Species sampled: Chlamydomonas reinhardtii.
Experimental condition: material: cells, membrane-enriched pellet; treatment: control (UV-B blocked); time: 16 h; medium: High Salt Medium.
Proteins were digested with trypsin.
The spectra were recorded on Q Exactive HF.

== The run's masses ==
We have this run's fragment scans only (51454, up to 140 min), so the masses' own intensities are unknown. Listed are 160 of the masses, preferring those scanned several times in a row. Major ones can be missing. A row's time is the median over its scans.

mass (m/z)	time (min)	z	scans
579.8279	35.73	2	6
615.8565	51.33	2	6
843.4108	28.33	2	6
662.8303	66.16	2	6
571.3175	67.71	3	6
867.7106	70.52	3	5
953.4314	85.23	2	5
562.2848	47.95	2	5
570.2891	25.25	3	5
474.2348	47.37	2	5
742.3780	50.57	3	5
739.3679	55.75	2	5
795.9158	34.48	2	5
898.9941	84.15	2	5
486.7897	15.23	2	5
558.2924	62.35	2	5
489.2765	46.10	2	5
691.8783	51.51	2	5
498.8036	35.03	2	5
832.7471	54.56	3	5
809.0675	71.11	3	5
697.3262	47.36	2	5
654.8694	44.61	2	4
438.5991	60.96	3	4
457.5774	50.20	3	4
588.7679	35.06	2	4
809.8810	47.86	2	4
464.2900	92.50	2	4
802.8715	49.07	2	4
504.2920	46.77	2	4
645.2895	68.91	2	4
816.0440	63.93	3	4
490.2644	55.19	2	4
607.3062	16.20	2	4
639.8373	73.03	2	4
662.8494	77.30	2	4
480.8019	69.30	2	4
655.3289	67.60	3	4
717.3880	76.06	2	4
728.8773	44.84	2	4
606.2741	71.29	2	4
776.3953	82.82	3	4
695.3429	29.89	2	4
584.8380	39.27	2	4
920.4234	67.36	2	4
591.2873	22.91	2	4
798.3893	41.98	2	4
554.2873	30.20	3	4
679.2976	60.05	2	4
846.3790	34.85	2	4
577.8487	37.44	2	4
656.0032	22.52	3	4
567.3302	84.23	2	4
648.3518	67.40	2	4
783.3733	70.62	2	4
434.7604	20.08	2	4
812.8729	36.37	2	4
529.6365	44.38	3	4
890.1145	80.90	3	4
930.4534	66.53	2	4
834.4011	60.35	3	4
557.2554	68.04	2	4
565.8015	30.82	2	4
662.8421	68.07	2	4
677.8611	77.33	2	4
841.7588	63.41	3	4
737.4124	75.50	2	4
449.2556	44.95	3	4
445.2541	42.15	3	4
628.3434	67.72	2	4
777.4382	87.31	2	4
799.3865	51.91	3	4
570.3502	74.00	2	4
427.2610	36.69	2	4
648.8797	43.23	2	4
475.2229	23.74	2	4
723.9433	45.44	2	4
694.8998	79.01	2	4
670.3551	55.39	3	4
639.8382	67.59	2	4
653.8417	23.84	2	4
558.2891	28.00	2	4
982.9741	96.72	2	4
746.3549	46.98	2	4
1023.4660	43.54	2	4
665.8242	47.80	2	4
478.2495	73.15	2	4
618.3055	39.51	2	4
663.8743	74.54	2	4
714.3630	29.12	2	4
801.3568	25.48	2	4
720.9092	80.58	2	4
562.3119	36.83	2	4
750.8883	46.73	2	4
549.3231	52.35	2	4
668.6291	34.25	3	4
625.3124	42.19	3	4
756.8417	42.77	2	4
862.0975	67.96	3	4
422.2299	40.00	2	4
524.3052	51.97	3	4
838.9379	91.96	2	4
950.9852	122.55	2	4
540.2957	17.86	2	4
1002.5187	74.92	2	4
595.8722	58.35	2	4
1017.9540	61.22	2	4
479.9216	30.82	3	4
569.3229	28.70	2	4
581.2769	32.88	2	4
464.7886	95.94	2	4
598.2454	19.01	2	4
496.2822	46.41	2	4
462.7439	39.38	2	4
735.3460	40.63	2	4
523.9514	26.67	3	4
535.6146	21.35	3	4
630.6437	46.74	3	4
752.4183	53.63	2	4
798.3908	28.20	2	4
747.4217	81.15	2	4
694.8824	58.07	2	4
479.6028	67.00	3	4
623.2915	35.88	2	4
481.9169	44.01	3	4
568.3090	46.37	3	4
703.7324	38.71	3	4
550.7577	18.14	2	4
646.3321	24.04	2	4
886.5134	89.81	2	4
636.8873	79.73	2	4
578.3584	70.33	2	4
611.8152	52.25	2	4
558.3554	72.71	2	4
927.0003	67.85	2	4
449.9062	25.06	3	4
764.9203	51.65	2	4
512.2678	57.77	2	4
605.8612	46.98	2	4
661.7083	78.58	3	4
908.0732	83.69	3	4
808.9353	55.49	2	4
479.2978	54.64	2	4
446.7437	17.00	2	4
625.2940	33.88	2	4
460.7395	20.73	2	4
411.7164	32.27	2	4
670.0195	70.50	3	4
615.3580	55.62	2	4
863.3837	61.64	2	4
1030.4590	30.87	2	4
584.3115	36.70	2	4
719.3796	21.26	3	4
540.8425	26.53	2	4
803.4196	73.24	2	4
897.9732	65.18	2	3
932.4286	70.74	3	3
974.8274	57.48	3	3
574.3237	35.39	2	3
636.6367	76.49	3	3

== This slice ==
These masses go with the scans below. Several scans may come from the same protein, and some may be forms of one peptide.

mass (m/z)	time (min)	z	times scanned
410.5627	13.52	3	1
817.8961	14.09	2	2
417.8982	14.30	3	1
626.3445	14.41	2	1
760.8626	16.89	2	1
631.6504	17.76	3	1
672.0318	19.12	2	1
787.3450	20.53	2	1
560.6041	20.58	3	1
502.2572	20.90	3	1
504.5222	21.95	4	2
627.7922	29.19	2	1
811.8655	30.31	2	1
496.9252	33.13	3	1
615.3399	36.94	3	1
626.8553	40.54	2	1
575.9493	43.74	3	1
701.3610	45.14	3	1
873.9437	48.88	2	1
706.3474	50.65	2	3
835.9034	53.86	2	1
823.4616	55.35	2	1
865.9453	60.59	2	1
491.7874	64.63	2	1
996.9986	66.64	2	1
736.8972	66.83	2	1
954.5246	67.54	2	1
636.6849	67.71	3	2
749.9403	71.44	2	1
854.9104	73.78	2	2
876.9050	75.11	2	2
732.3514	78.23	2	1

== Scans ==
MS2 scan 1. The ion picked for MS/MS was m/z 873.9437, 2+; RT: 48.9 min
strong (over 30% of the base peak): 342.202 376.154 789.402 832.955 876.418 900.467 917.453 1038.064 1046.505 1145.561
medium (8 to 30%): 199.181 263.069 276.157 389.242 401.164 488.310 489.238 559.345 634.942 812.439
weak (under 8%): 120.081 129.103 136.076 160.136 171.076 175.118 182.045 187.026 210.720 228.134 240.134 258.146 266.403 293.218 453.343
What each peak is: [(276.157, "y2"), (389.242, "y3"), (488.310, "y4"), (559.345, "y5"), (789.402, "y7"), (917.453, "y8"), (1046.505, "y9"), (1145.561, "y10"), (342.202, "b3"), (489.238, "b4"), (129.103, "y1-H2O"), (258.146, "y2-H2O"), (199.181, "a2"), (263.069, "internal DM[Oxidation]"), (376.154, "internal IDM[Oxidation]")]
Possible peptides:
#1 LIDM[Oxidation]IVEQDDAVLEK - confident
From: Elongation factor G, chloroplastic (CHLRE_02g076250v5, A0A2K3E076)

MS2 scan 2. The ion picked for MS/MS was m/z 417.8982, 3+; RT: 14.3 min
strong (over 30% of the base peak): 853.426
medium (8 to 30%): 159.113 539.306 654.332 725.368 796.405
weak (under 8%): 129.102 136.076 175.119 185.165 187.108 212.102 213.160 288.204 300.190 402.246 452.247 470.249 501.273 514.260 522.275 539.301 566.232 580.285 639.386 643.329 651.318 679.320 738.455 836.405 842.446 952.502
What each peak is: [(175.119, "y1"), (288.204, "y2"), (402.246, "y3"), (539.306, "y4"), (654.332, "y5"), (725.368, "y6"), (796.405, "y7"), (853.426, "y8"), (952.502, "y9"), (187.108, "b2"), (300.190, "b3"), (522.275, "y4-NH3"), (836.405, "y8-NH3"), (159.113, "a2"), (185.165, "internal VL-CO"), (213.160, "internal VL")]
Possible peptides:
#1 SVLVGAADHNLR - confident
From: Pre-mRNA-processing factor 19 (CHLRE_02g073650v5, A8I9S6)

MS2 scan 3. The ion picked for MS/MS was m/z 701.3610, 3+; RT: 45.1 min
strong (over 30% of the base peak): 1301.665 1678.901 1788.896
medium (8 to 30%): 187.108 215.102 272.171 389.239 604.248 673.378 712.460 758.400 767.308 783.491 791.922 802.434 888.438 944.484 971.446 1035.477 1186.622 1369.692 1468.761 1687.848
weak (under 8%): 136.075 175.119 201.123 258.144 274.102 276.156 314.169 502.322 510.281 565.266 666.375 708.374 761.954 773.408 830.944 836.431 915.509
What each peak is: [(276.156, "y2"), (389.239, "y3"), (502.322, "y4"), (712.460, "y6"), (783.491, "y7"), (1301.665, "y11"), (758.400, "y13 2+"), (1687.848, "y15"), (1788.896, "y16"), (944.484, "y17 2+"), (215.102, "b2"), (314.169, "b3"), (258.144, "y2-H2O"), (187.108, "a2"), (274.102, "internal TGD")]
Possible peptides:
#1 DVVTGDTLC[Carbamidomethyl]DDKAPIILEK - confident
From: Elongation factor G, chloroplastic (CHLRE_02g076250v5, A0A2K3E076)
Looks chimeric with: EVTM[Oxidation]AEYNATPLVYLQSPDRHPTR, charge 4, m/z 701.85; its peaks: y1 175.119, y5 666.375, y11 1369.692, y12 1468.761, y14 1678.901

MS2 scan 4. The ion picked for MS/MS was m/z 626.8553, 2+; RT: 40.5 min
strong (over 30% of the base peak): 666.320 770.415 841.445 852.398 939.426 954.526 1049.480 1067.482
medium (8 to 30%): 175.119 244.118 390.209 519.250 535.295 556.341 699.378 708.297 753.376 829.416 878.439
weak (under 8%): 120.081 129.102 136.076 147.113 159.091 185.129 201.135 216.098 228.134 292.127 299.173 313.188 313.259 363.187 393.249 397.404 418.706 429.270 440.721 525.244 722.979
What each peak is: [(175.119, "y1"), (699.378, "y7"), (770.415, "y8"), (841.445, "y9"), (954.526, "y10"), (228.134, "b3"), (299.173, "b4"), (313.188, "internal GALA")]
Possible peptides:
#1 GLGALAAAAGVPER - probable
From: Nuclear pore complex protein Nup85 (CHLRE_08g383650v5, A0A2K3DI91)

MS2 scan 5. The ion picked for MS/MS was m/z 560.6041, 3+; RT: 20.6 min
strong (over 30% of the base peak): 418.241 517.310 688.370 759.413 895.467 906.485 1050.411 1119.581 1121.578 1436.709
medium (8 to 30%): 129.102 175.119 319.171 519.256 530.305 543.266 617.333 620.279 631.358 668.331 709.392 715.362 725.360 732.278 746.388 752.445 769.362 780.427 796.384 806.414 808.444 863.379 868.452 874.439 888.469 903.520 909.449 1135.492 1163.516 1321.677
What each peak is: [(175.119, "y1"), (319.171, "y3"), (418.241, "y4"), (517.310, "y5"), (1321.677, "y11"), (1436.709, "y12"), (1050.411, "b8")]
Possible peptides:
#1 DQDEREYNLVVGSR - confident
From: Chloroplast ATP-binding protein (Sabc, Q6QJE1)
Looks chimeric with: LTFAASGVQAR, charge 2, m/z 560.81; its peaks: y5 530.305, y6 617.333, y7 688.370, y8 759.413

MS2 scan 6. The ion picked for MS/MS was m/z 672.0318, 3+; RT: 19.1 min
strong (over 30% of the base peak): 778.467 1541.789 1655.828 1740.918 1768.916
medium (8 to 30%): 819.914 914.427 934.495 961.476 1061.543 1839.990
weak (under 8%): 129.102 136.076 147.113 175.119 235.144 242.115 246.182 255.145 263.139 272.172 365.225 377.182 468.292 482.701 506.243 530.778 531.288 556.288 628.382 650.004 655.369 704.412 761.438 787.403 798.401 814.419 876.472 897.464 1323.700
What each peak is: [(147.113, "y1"), (246.182, "y2"), (556.288, "b5"), (1541.789, "b14"), (1655.828, "b15"), (1768.916, "b16"), (934.495, "b17 2+"), (129.102, "y1-H2O"), (1839.990, "y17-H2O"), (1740.918, "a16")]
Possible peptides:
#1 RAQEAVVNGRPFSENLVK - likely
From: ATP synthase gamma chain, chloroplastic (ATPC, P12113), if the peptide is right

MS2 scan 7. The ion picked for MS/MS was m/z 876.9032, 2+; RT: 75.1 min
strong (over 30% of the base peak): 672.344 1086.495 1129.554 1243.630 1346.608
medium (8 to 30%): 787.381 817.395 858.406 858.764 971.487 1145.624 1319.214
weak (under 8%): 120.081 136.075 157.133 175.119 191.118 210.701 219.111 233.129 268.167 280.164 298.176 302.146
What each peak is: [(175.119, "y1"), (817.395, "y6"), (1086.495, "y9"), (1346.608, "y11"), (219.111, "b2"), (302.146, "b3-H2O"), (191.118, "a2"), (120.081, "F immonium"), (136.075, "Y immonium")]
Possible peptides:
#1 AFTSPYPGDYANFFR - probable
From: MYND-type domain-containing protein (CHLRE_06g298600v5, A0A2K3DQT1)

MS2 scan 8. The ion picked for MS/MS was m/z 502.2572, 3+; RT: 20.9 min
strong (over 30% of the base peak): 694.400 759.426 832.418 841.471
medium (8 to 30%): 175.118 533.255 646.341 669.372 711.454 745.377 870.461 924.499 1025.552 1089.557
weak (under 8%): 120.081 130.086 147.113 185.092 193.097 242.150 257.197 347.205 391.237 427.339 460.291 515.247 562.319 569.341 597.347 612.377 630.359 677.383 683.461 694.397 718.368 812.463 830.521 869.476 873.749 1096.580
What each peak is: [(175.118, "y1"), (347.205, "y3"), (460.291, "y4"), (597.347, "y5"), (694.400, "y6"), (841.471, "y7"), (1089.557, "y9"), (677.383, "y6-NH3"), (1025.552, "y9-CH4SO"), (185.092, "b2-H2O"), (120.081, "F immonium")]
Possible peptides:
#1 TTAAATM[Oxidation]FPHLTAR - confident
From: Uncharacterized protein (CHLRE_13g573900v5, A8HSY0)

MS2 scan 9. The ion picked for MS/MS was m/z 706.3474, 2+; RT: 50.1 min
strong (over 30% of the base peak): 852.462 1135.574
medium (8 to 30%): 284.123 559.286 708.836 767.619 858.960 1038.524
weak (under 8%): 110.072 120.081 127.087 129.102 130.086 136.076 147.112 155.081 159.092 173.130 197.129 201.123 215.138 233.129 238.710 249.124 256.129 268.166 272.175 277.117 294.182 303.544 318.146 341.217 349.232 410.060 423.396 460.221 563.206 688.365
What each peak is: [(147.112, "y1"), (294.182, "y2"), (852.462, "y8"), (1038.524, "y10"), (1135.574, "y11"), (277.117, "b2"), (129.102, "y1-H2O"), (130.086, "y1-NH3"), (559.286, "y11-H2O 2+"), (249.124, "a2"), (127.087, "internal PG-CO"), (155.081, "internal PG"), (256.129, "internal PGT"), (284.123, "internal EPG"), (460.221, "internal PGTGF"), (120.081, "F immonium")]
Possible peptides:
#1 FEPGEPGTGFVFK - probable
From: Elongation factor G, chloroplastic (CHLRE_02g076250v5, A0A2K3E076)

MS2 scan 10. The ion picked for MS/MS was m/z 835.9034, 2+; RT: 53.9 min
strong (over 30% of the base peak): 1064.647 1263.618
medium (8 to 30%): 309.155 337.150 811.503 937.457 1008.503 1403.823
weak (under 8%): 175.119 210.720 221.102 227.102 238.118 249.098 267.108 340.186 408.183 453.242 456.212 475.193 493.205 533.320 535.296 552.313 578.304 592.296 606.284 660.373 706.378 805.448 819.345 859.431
What each peak is: [(175.119, "y1"), (937.457, "y7"), (1008.503, "y8"), (1263.618, "y11"), (337.150, "b4"), (408.183, "b5"), (238.118, "a3"), (309.155, "a4")]
Possible peptides:
#1 [Gln->pyro-Glu]-QPGAAPSAAEYELIDR - probable
From: SM/Sec1-family protein (CHLRE_07g333950v5, A0A2K3DK28)
Looks chimeric with: EHPEIPGVPNLQVIK, charge 2, m/z 835.47; its peaks: b2 267.108, b4 493.205, b5 606.284, y7 811.503, b8 859.431, y10 1064.647, y13 1403.823

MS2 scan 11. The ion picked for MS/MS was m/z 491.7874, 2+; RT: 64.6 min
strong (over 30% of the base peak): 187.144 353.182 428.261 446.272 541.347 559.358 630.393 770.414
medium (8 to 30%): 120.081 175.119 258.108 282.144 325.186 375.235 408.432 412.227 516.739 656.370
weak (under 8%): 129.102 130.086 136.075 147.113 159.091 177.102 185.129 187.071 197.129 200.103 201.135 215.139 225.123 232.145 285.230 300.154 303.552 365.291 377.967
What each peak is: [(175.119, "y1"), (375.235, "y3"), (446.272, "y4"), (559.358, "y5"), (630.393, "y6"), (225.123, "b2"), (282.144, "b3"), (353.182, "b4"), (428.261, "y4-H2O"), (541.347, "y5-H2O"), (197.129, "a2"), (325.186, "a4"), (185.129, "internal AL"), (200.103, "internal GAA")]
Possible peptides:
#1 [Gln->pyro-Glu]-QIGAALASIR - confident
From: K Homology domain-containing protein (CHLRE_02g144500v5, A0A2K3E3U2)

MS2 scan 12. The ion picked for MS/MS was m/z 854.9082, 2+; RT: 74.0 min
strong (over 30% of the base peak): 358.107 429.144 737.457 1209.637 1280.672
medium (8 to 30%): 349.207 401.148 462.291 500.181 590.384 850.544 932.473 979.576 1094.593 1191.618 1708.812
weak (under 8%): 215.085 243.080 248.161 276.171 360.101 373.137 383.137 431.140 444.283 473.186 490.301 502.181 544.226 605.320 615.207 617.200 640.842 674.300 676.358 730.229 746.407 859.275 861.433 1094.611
What each peak is: [(248.161, "y2"), (349.207, "y3"), (462.291, "y4"), (590.384, "y5"), (737.457, "y6"), (850.544, "y7"), (979.576, "y8"), (1094.611, "y9"), (1209.637, "y10"), (605.320, "y10 2+"), (1280.672, "y11"), (640.842, "y11 2+"), (676.358, "y12 2+"), (243.080, "b2"), (358.107, "b3"), (429.144, "b4"), (500.181, "b5"), (615.207, "b6"), (730.229, "b7"), (859.275, "b8"), (444.283, "y4-H2O"), (1191.618, "y10-H2O"), (215.085, "a2"), (401.148, "a4"), (1708.812, "precursor"), (276.171, "internal FK"), (360.101, "internal DDE"), (373.137, "internal DAAD"), (431.140, "internal ADDE"), (473.186, "internal DDEI"), (490.301, "internal FKLT")]
Possible peptides:
#1 C[Pyro-carbamidomethyl]VDAADDEIFKLTTK - likely
From: ATP synthase gamma chain, chloroplastic (ATPC, P12113), if the peptide is right

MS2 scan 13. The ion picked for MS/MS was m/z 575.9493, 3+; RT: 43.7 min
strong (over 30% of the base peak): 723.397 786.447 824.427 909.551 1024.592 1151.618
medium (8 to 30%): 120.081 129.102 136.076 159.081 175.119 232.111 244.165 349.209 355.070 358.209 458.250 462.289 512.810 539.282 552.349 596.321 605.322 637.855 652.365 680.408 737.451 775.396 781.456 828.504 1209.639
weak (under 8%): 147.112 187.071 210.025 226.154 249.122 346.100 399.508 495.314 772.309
What each peak is: [(147.112, "y1"), (349.209, "y3"), (462.289, "y4"), (737.451, "y6"), (1209.639, "y10"), (605.322, "y10 2+"), (129.102, "y1-H2O"), (596.321, "y10-H2O 2+"), (232.111, "a2"), (120.081, "F immonium")]
Possible peptides:
#1 C[Carbamidomethyl]VDAADDEIFKLTTK - probable
From: ATP synthase gamma chain, chloroplastic (ATPC, P12113)

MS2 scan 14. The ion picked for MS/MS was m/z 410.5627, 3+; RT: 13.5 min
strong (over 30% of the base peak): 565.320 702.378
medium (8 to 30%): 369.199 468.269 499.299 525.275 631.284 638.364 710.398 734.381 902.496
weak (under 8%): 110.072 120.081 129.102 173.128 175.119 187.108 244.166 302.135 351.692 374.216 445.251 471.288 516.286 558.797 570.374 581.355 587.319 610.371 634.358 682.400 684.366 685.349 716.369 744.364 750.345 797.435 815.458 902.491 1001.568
What each peak is: [(175.119, "y1"), (468.269, "y4"), (565.320, "y5"), (702.378, "y6"), (351.692, "y6 2+"), (815.458, "y7"), (902.496, "y8"), (1001.568, "y9"), (558.797, "y10 2+"), (685.349, "y6-NH3"), (187.108, "internal VS"), (302.135, "internal DVS"), (110.072, "H immonium")]
Possible peptides:
#1 IDVSLHPHGVR - confident
From: Ferroxidase-like protein (FOX1, Q8LL91)

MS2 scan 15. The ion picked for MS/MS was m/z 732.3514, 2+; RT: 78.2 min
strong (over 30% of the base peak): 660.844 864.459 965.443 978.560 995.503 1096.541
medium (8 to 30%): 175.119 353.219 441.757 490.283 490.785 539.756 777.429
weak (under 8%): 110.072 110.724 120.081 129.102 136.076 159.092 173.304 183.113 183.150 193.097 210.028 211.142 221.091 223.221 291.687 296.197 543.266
What each peak is: [(175.119, "y1"), (777.429, "y6"), (864.459, "y7"), (995.503, "y8"), (1096.541, "y9"), (221.091, "b2"), (193.097, "a2"), (120.081, "F immonium"), (136.076, "Y immonium")]
Possible peptides:
#1 GYFTMSQVLFDR - confident
From: Uncharacterized protein (CHLRE_13g573900v5, A8HSY0)

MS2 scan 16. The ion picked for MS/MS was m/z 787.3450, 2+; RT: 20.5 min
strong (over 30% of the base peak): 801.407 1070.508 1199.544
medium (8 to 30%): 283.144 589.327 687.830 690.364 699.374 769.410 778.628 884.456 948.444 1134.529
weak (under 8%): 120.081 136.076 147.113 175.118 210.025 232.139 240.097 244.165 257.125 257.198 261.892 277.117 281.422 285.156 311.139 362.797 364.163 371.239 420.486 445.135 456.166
What each peak is: [(175.118, "y1"), (589.327, "y5"), (801.407, "y7"), (948.444, "y8"), (311.139, "b2"), (371.239, "y3-H2O"), (1070.508, "y10-CH4SO"), (1199.544, "y11-CH4SO"), (283.144, "a2"), (277.117, "internal FE"), (120.081, "F immonium"), (136.076, "Y immonium")]
Possible peptides:
#1 YFEGEM[Oxidation]PDEATIR - confident
From: Elongation factor G, chloroplastic (CHLRE_02g076250v5, A0A2K3E076)

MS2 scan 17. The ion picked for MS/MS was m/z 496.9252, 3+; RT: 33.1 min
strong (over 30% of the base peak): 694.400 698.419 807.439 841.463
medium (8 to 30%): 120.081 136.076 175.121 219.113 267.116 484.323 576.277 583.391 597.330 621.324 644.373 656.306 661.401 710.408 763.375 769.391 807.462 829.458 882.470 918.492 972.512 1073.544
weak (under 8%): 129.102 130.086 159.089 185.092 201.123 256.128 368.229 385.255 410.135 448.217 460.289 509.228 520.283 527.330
Against scan 8, the neutral mass is about 16.00 Da lighter. Recurring here: that scan's y1, y4, y6 and y7. Shifted by that mass: that scan's y9 to 1073.544.
What each peak is: [(175.121, "y1"), (460.289, "y4"), (694.400, "y6"), (841.463, "y7"), (972.512, "y8"), (1073.544, "y9"), (185.092, "b2-H2O"), (256.128, "b3-H2O"), (120.081, "F immonium")]
Possible peptides:
#1 TTAAATMFPHLTAR - probable
From: Uncharacterized protein (CHLRE_13g573900v5, A8HSY0)

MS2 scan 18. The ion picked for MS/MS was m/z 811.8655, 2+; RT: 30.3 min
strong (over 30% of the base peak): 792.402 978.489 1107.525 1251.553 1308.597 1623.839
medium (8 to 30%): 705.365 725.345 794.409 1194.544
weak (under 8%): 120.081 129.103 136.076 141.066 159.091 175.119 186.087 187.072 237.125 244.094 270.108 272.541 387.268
What each peak is: [(175.119, "y1"), (387.268, "y3"), (705.365, "y6"), (792.402, "y7"), (978.489, "y8"), (1107.525, "y9"), (1194.544, "y10"), (1308.597, "y12"), (186.087, "b3"), (187.072, "internal GE"), (244.094, "internal GGE"), (159.091, "W immonium")]
Possible peptides:
#1 AGGEGGSEWSC[Carbamidomethyl]ASVLR - confident
From: Pre-mRNA-processing factor 19 (CHLRE_02g073650v5, A8I9S6)

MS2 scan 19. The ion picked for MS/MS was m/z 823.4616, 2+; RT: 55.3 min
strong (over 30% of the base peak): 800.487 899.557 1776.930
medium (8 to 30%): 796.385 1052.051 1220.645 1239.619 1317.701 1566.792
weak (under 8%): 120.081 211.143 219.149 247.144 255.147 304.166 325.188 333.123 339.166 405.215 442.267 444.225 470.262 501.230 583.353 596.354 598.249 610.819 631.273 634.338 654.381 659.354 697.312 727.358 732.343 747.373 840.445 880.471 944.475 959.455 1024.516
What each peak is: [(800.487, "y8"), (899.557, "y9"), (247.144, "b2"), (304.166, "b3"), (747.373, "b7"), (631.273, "b6-NH3"), (219.149, "a2"), (470.262, "internal PATSL"), (120.081, "F immonium")]
Possible peptides:
#1 FVGETNVVPATSLLAK - probable
From: Chloroplast ATP-binding protein (Sabc, Q6QJE1)

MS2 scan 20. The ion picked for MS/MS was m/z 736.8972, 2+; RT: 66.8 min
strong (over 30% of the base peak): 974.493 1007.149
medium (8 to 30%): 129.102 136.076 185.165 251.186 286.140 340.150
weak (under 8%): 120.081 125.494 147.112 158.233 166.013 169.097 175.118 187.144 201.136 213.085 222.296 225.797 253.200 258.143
What each peak is: -
Possible peptides: none found

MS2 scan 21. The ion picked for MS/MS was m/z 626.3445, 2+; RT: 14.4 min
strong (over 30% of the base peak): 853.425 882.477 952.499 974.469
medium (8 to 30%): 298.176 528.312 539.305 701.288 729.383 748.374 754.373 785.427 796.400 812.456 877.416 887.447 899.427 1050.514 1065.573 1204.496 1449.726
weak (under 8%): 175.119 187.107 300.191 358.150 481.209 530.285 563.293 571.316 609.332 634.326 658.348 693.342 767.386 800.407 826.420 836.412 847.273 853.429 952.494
The same neutral mass as scan 2, in a different charge state and at about the same time. Shared peaks include scan 2's b2, b3, y1, y4, y7, y8 and y9.
What each peak is: [(175.119, "y1"), (539.305, "y4"), (796.400, "y7"), (853.429, "y8"), (952.494, "y9"), (1065.573, "y10"), (187.107, "b2"), (300.191, "b3"), (530.285, "b11-H2O 2+")]
Possible peptides:
#1 SVLVGAADHNLR - confident
From: Pre-mRNA-processing factor 19 (CHLRE_02g073650v5, A8I9S6)
Looks chimeric with: VVYGHLDDPENAEMKR, charge 3, m/z 624.97; its peaks: y4 563.293, y6 748.374, y7 877.416, b8 899.427, y8 974.469

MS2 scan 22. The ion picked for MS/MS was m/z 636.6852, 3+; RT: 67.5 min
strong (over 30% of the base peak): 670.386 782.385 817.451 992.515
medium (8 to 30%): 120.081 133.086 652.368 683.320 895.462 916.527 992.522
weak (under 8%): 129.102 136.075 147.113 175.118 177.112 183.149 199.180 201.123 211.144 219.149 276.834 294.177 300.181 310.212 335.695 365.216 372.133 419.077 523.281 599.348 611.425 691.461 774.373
What each peak is: [(147.113, "y1"), (294.177, "y2"), (365.216, "y3"), (523.281, "y5"), (683.320, "y6"), (782.385, "y7"), (895.462, "y8"), (992.522, "y9"), (599.348, "b6"), (300.181, "b6 2+"), (670.386, "b7"), (335.695, "b7 2+"), (817.451, "b8"), (916.527, "b9"), (129.102, "y1-H2O"), (652.368, "b7-H2O"), (183.149, "internal PI-CO"), (211.144, "internal PI"), (310.212, "internal VPI"), (120.081, "F immonium")]
Possible peptides:
#1 KGTIAQAFVPIVC[Carbamidomethyl]GTAFK - confident
From: Elongation factor G, chloroplastic (CHLRE_02g076250v5, A0A2K3E076)

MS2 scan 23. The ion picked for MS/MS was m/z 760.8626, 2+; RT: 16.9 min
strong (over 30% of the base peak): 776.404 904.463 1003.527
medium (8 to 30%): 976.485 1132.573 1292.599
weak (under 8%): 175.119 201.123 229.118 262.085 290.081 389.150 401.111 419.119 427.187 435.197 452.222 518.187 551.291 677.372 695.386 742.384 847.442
What each peak is: [(175.119, "y1"), (452.222, "y3"), (551.291, "y4"), (776.404, "y6"), (847.442, "y7"), (904.463, "y8"), (1003.527, "y9"), (1132.573, "y10"), (1292.599, "y11"), (229.118, "b2"), (389.150, "b3"), (518.187, "b4"), (435.197, "y3-NH3"), (201.123, "a2"), (262.085, "internal EC[Carbamidomethyl]-CO"), (290.081, "internal EC[Carbamidomethyl]")]
Possible peptides:
#1 VEC[Carbamidomethyl]EVGAPQVNYR - confident
From: Elongation factor G, chloroplastic (CHLRE_02g076250v5, A0A2K3E076)

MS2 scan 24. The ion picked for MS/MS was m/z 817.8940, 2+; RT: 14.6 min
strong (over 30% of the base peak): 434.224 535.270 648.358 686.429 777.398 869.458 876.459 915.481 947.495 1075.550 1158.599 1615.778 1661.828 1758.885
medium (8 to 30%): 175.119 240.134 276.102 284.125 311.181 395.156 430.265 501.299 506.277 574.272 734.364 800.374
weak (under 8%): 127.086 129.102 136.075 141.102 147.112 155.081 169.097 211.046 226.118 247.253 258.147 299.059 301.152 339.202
What each peak is: [(147.112, "y1"), (434.224, "y4"), (535.270, "y5"), (648.358, "y6"), (777.398, "y7"), (876.459, "y8"), (947.495, "y9"), (1075.550, "y10"), (155.081, "b2"), (284.125, "b3"), (129.102, "y1-H2O"), (258.147, "y2-H2O"), (1158.599, "y11-CH4SO"), (395.156, "b4-NH3"), (127.086, "a2"), (276.102, "internal QM[Oxidation]")]
Possible peptides:
#1 GPEQM[Oxidation]QAVELTGTEK with an M+1 precursor - confident
From: K Homology domain-containing protein (CHLRE_02g144500v5, A0A2K3E3U2)

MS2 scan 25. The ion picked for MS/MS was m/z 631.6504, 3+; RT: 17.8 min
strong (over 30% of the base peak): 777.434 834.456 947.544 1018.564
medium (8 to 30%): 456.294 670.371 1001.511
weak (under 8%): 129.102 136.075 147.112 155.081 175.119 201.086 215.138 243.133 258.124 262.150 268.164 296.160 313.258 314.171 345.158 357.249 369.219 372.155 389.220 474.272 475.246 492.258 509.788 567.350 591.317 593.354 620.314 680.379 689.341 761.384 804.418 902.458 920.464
What each peak is: [(147.112, "y1"), (475.246, "y4"), (689.341, "y6"), (902.458, "y8"), (1001.511, "y9"), (201.086, "b2"), (129.102, "y1-H2O"), (492.258, "y9-H2O 2+")]
Possible peptides:
#1 EAAEPASVHVNVDVEAQK - probable
From: Ferroxidase-like protein (FOX1, Q8LL91)

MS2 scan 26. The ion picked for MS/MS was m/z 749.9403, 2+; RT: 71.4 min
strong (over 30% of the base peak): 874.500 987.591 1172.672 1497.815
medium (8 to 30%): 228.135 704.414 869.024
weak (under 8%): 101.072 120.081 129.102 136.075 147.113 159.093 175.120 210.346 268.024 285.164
What each peak is: [(175.120, "y1"), (704.414, "y6"), (874.500, "y8"), (987.591, "y9"), (1172.672, "y11"), (228.135, "b2"), (101.072, "Q immonium"), (120.081, "F immonium")]
Possible peptides:
#1 VQVGQLGITPAFLR - probable
From: Uncharacterized protein (CHLRE_10g421200v5, A8ICQ7)

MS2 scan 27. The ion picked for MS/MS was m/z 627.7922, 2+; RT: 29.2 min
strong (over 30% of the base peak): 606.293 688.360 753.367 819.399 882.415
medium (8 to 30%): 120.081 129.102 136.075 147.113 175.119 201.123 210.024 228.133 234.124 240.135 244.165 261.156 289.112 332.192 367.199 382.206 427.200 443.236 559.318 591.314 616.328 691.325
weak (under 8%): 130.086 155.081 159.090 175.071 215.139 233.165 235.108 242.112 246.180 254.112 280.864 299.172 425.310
What each peak is: [(147.113, "y1"), (261.156, "y2"), (332.192, "y3"), (559.318, "y5"), (688.360, "y6"), (819.399, "y7"), (175.071, "b2"), (289.112, "b3"), (129.102, "y1-H2O"), (130.086, "y1-NH3"), (299.172, "internal NLA"), (120.081, "F immonium")]
Possible peptides:
#1 SSNFMENLANK - confident
From: Ferroxidase-like protein (FOX1, Q8LL91)

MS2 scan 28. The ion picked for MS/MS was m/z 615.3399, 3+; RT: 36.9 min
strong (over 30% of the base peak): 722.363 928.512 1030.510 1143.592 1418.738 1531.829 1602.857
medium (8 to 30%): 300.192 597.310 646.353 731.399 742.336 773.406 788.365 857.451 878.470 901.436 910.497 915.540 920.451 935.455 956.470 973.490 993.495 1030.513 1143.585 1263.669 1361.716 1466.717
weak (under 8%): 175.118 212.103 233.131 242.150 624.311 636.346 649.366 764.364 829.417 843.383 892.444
What each peak is: [(175.118, "y1"), (646.353, "y6"), (915.540, "y8"), (1361.716, "y12"), (1418.738, "y13"), (1531.829, "y14"), (1602.857, "y15"), (242.150, "b2"), (857.451, "y16-NH3 2+")]
Possible peptides:
#1 LQALGPYADLRPSTVSR - probable
From: MYND-type domain-containing protein (CHLRE_06g298600v5, A0A2K3DQT1)
Looks chimeric with: M[Oxidation]LNPNIIGAEHYNIAR, charge 3, m/z 614.65; its peaks: y5 636.346, y6 773.406, y8 973.490, y9 1030.510, y10 1143.592

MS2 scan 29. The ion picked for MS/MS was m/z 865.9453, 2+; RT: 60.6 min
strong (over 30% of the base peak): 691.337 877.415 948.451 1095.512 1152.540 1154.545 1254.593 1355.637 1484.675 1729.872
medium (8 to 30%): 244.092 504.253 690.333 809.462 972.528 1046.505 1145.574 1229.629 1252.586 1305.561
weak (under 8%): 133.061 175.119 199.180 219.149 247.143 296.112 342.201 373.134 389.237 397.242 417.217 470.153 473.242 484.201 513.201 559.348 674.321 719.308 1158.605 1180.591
Relative to scan 1, this peptide measures about 16.00 Da lighter. The peaks in common include scan 1's b3, y3, y5, y9 and y10. Shifted by that mass: that scan's b4 to 473.242.
What each peak is: [(389.237, "y3"), (559.348, "y5"), (1046.505, "y9"), (1145.574, "y10"), (342.201, "b3"), (473.242, "b4"), (1154.545, "b10-H2O"), (199.180, "a2")]
Possible peptides:
#1 LIDMIVEQDDAVLEK - probable
From: Elongation factor G, chloroplastic (CHLRE_02g076250v5, A0A2K3E076)

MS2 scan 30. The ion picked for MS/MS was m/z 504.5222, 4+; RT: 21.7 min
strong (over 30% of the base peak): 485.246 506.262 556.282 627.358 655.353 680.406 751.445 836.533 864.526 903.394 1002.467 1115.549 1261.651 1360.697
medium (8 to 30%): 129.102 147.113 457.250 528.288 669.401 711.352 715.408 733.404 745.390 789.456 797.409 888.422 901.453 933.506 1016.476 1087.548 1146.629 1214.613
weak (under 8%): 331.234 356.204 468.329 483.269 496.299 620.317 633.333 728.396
What each peak is: [(147.113, "y1"), (933.506, "y8"), (1146.629, "y10"), (1261.651, "y11"), (620.317, "y17 3+"), (356.204, "b3"), (485.246, "b4"), (556.282, "b5"), (655.353, "b6"), (129.102, "y1-H2O"), (457.250, "a4"), (528.288, "a5"), (627.358, "a6")]
Possible peptides:
#1 RAQEAVVN[Deamidated]GRPFSENLVK - probable
From: ATP synthase gamma chain, chloroplastic (ATPC, P12113)

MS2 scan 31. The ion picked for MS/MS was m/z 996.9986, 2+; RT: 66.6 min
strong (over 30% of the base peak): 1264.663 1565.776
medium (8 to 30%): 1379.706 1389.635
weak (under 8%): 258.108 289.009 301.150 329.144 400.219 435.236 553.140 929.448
What each peak is: [(435.236, "y3"), (1264.663, "y11"), (1379.706, "y12"), (1565.776, "y13"), (258.108, "b3"), (329.144, "b4"), (301.150, "a4")]
Possible peptides:
#1 AEGAVWDPASGQYILPYR - probable
From: AAA+ ATPase domain-containing protein (CHLRE_03g201100v5, A0A2K3DZD9)

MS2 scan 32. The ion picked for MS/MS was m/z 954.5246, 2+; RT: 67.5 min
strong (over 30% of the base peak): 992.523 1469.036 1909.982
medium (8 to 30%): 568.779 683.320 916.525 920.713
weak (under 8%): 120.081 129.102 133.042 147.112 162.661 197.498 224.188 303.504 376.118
Same neutral mass as scan 22, in a different charge state and at about the same time. The peaks in common include that scan's b9, y1, y6 and y9.
What each peak is: [(147.112, "y1"), (683.320, "y6"), (992.523, "y9"), (916.525, "b9"), (129.102, "y1-H2O"), (120.081, "F immonium"), (133.042, "C(cam) immonium")]
Possible peptides:
#1 KGTIAQAFVPIVC[Carbamidomethyl]GTAFK - possible
From: Elongation factor G, chloroplastic (CHLRE_02g076250v5, A0A2K3E076), if the peptide is right

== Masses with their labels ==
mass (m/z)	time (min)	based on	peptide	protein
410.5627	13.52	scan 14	IDVSLHPHGVR	FOX1
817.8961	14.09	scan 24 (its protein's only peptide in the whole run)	GPEQM[Oxidation]QAVELTGTEK with an M+1 precursor	K Homology domain-containing protein (A0A2K3E3U2) (rests on one peptide)
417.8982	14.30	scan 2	SVLVGAADHNLR	Pre-mRNA-processing factor 19 (A8I9S6)
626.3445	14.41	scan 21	SVLVGAADHNLR	Pre-mRNA-processing factor 19 (A8I9S6)
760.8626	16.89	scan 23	VEC[Carbamidomethyl]EVGAPQVNYR	Elongation factor G, chloroplastic (A0A2K3E076)
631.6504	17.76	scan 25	EAAEPASVHVNVDVEAQK	FOX1
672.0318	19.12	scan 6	RAQEAVVNGRPFSENLVK (uncertain)	ATPC, if the peptide is right
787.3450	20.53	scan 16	YFEGEM[Oxidation]PDEATIR	Elongation factor G, chloroplastic (A0A2K3E076)
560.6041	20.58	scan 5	DQDEREYNLVVGSR	Sabc
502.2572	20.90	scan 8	TTAAATM[Oxidation]FPHLTAR	Uncharacterized protein (A8HSY0)
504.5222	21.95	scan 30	RAQEAVVN[Deamidated]GRPFSENLVK	ATPC
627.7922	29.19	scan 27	SSNFMENLANK	FOX1
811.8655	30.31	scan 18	AGGEGGSEWSC[Carbamidomethyl]ASVLR	Pre-mRNA-processing factor 19 (A8I9S6)
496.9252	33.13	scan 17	TTAAATMFPHLTAR	Uncharacterized protein (A8HSY0)
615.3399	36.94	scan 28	LQALGPYADLRPSTVSR	MYND-type domain-containing protein (A0A2K3DQT1)
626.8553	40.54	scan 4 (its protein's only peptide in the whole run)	GLGALAAAAGVPER	Nuclear pore complex protein Nup85 (A0A2K3DI91) (rests on one peptide)
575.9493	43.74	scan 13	C[Carbamidomethyl]VDAADDEIFKLTTK	ATPC
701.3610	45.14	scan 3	DVVTGDTLC[Carbamidomethyl]DDKAPIILEK	Elongation factor G, chloroplastic (A0A2K3E076)
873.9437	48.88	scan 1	LIDM[Oxidation]IVEQDDAVLEK	Elongation factor G, chloroplastic (A0A2K3E076)
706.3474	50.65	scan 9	FEPGEPGTGFVFK	Elongation factor G, chloroplastic (A0A2K3E076)
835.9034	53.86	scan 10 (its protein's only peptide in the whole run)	[Gln->pyro-Glu]-QPGAAPSAAEYELIDR	SM/Sec1-family protein (A0A2K3DK28) (rests on one peptide)
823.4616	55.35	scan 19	FVGETNVVPATSLLAK	Sabc
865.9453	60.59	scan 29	LIDMIVEQDDAVLEK	Elongation factor G, chloroplastic (A0A2K3E076)
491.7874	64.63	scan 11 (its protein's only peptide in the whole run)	[Gln->pyro-Glu]-QIGAALASIR	K Homology domain-containing protein (A0A2K3E3U2) (rests on one peptide)
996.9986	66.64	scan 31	AEGAVWDPASGQYILPYR	AAA+ ATPase domain-containing protein (A0A2K3DZD9)
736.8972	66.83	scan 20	unassigned	-
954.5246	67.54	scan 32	KGTIAQAFVPIVC[Carbamidomethyl]GTAFK (uncertain)	Elongation factor G, chloroplastic (A0A2K3E076), if the peptide is right
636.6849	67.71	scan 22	KGTIAQAFVPIVC[Carbamidomethyl]GTAFK	Elongation factor G, chloroplastic (A0A2K3E076)
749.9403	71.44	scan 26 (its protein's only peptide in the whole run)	VQVGQLGITPAFLR	Uncharacterized protein (A8ICQ7) (rests on one peptide)
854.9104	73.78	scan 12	C[Pyro-carbamidomethyl]VDAADDEIFKLTTK (uncertain)	ATPC, if the peptide is right
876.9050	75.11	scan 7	AFTSPYPGDYANFFR	MYND-type domain-containing protein (A0A2K3DQT1)
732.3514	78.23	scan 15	GYFTMSQVLFDR	Uncharacterized protein (A8HSY0)

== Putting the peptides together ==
- Scans 1, 3, 9, 16, 22, 23 and 29: 6 peptides of Elongation factor G, chloroplastic (CHLRE_02g076250v5, A0A2K3E076). These scans cover residues 293-320, 325-342, 461-479, 550-562 and 592-604 of its 776 residues. Scan 32 may belong here too.
- Scans 2, 18 and 21: 2 peptides of Pre-mRNA-processing factor 19 (CHLRE_02g073650v5, A8I9S6). These scans cover residues 283-298 and 485-496 of its 503 residues.
- Scans 5 and 19: 2 peptides of Chloroplast ATP-binding protein (Sabc, Q6QJE1). These scans cover residues 344-359 and 428-441 of its 465 residues.
- Scans 7 and 28: 2 peptides of MYND-type domain-containing protein (CHLRE_06g298600v5, A0A2K3DQT1). These scans cover residues 369-385 and 458-472 of its 657 residues.
- Scans 8, 15 and 17: 2 peptides of Uncharacterized protein (CHLRE_13g573900v5, A8HSY0). These scans cover residues 113-124 and 268-281 of its 713 residues.
- Scans 11 and 24: 2 peptides of K Homology domain-containing protein (CHLRE_02g144500v5, A0A2K3E3U2). These scans cover residues 115-139 of its 835 residues.
- Scans 13 and 30: 2 peptides of ATP synthase gamma chain, chloroplastic (ATPC, P12113). These scans cover residues 67-84 and 239-253 of its 358 residues. Scans 6 and 12 may belong here too.
- Scans 14, 25 and 27: 3 peptides of Ferroxidase-like protein (FOX1, Q8LL91). These scans cover residues 5-22, 534-544 and 651-661 of its 1142 residues.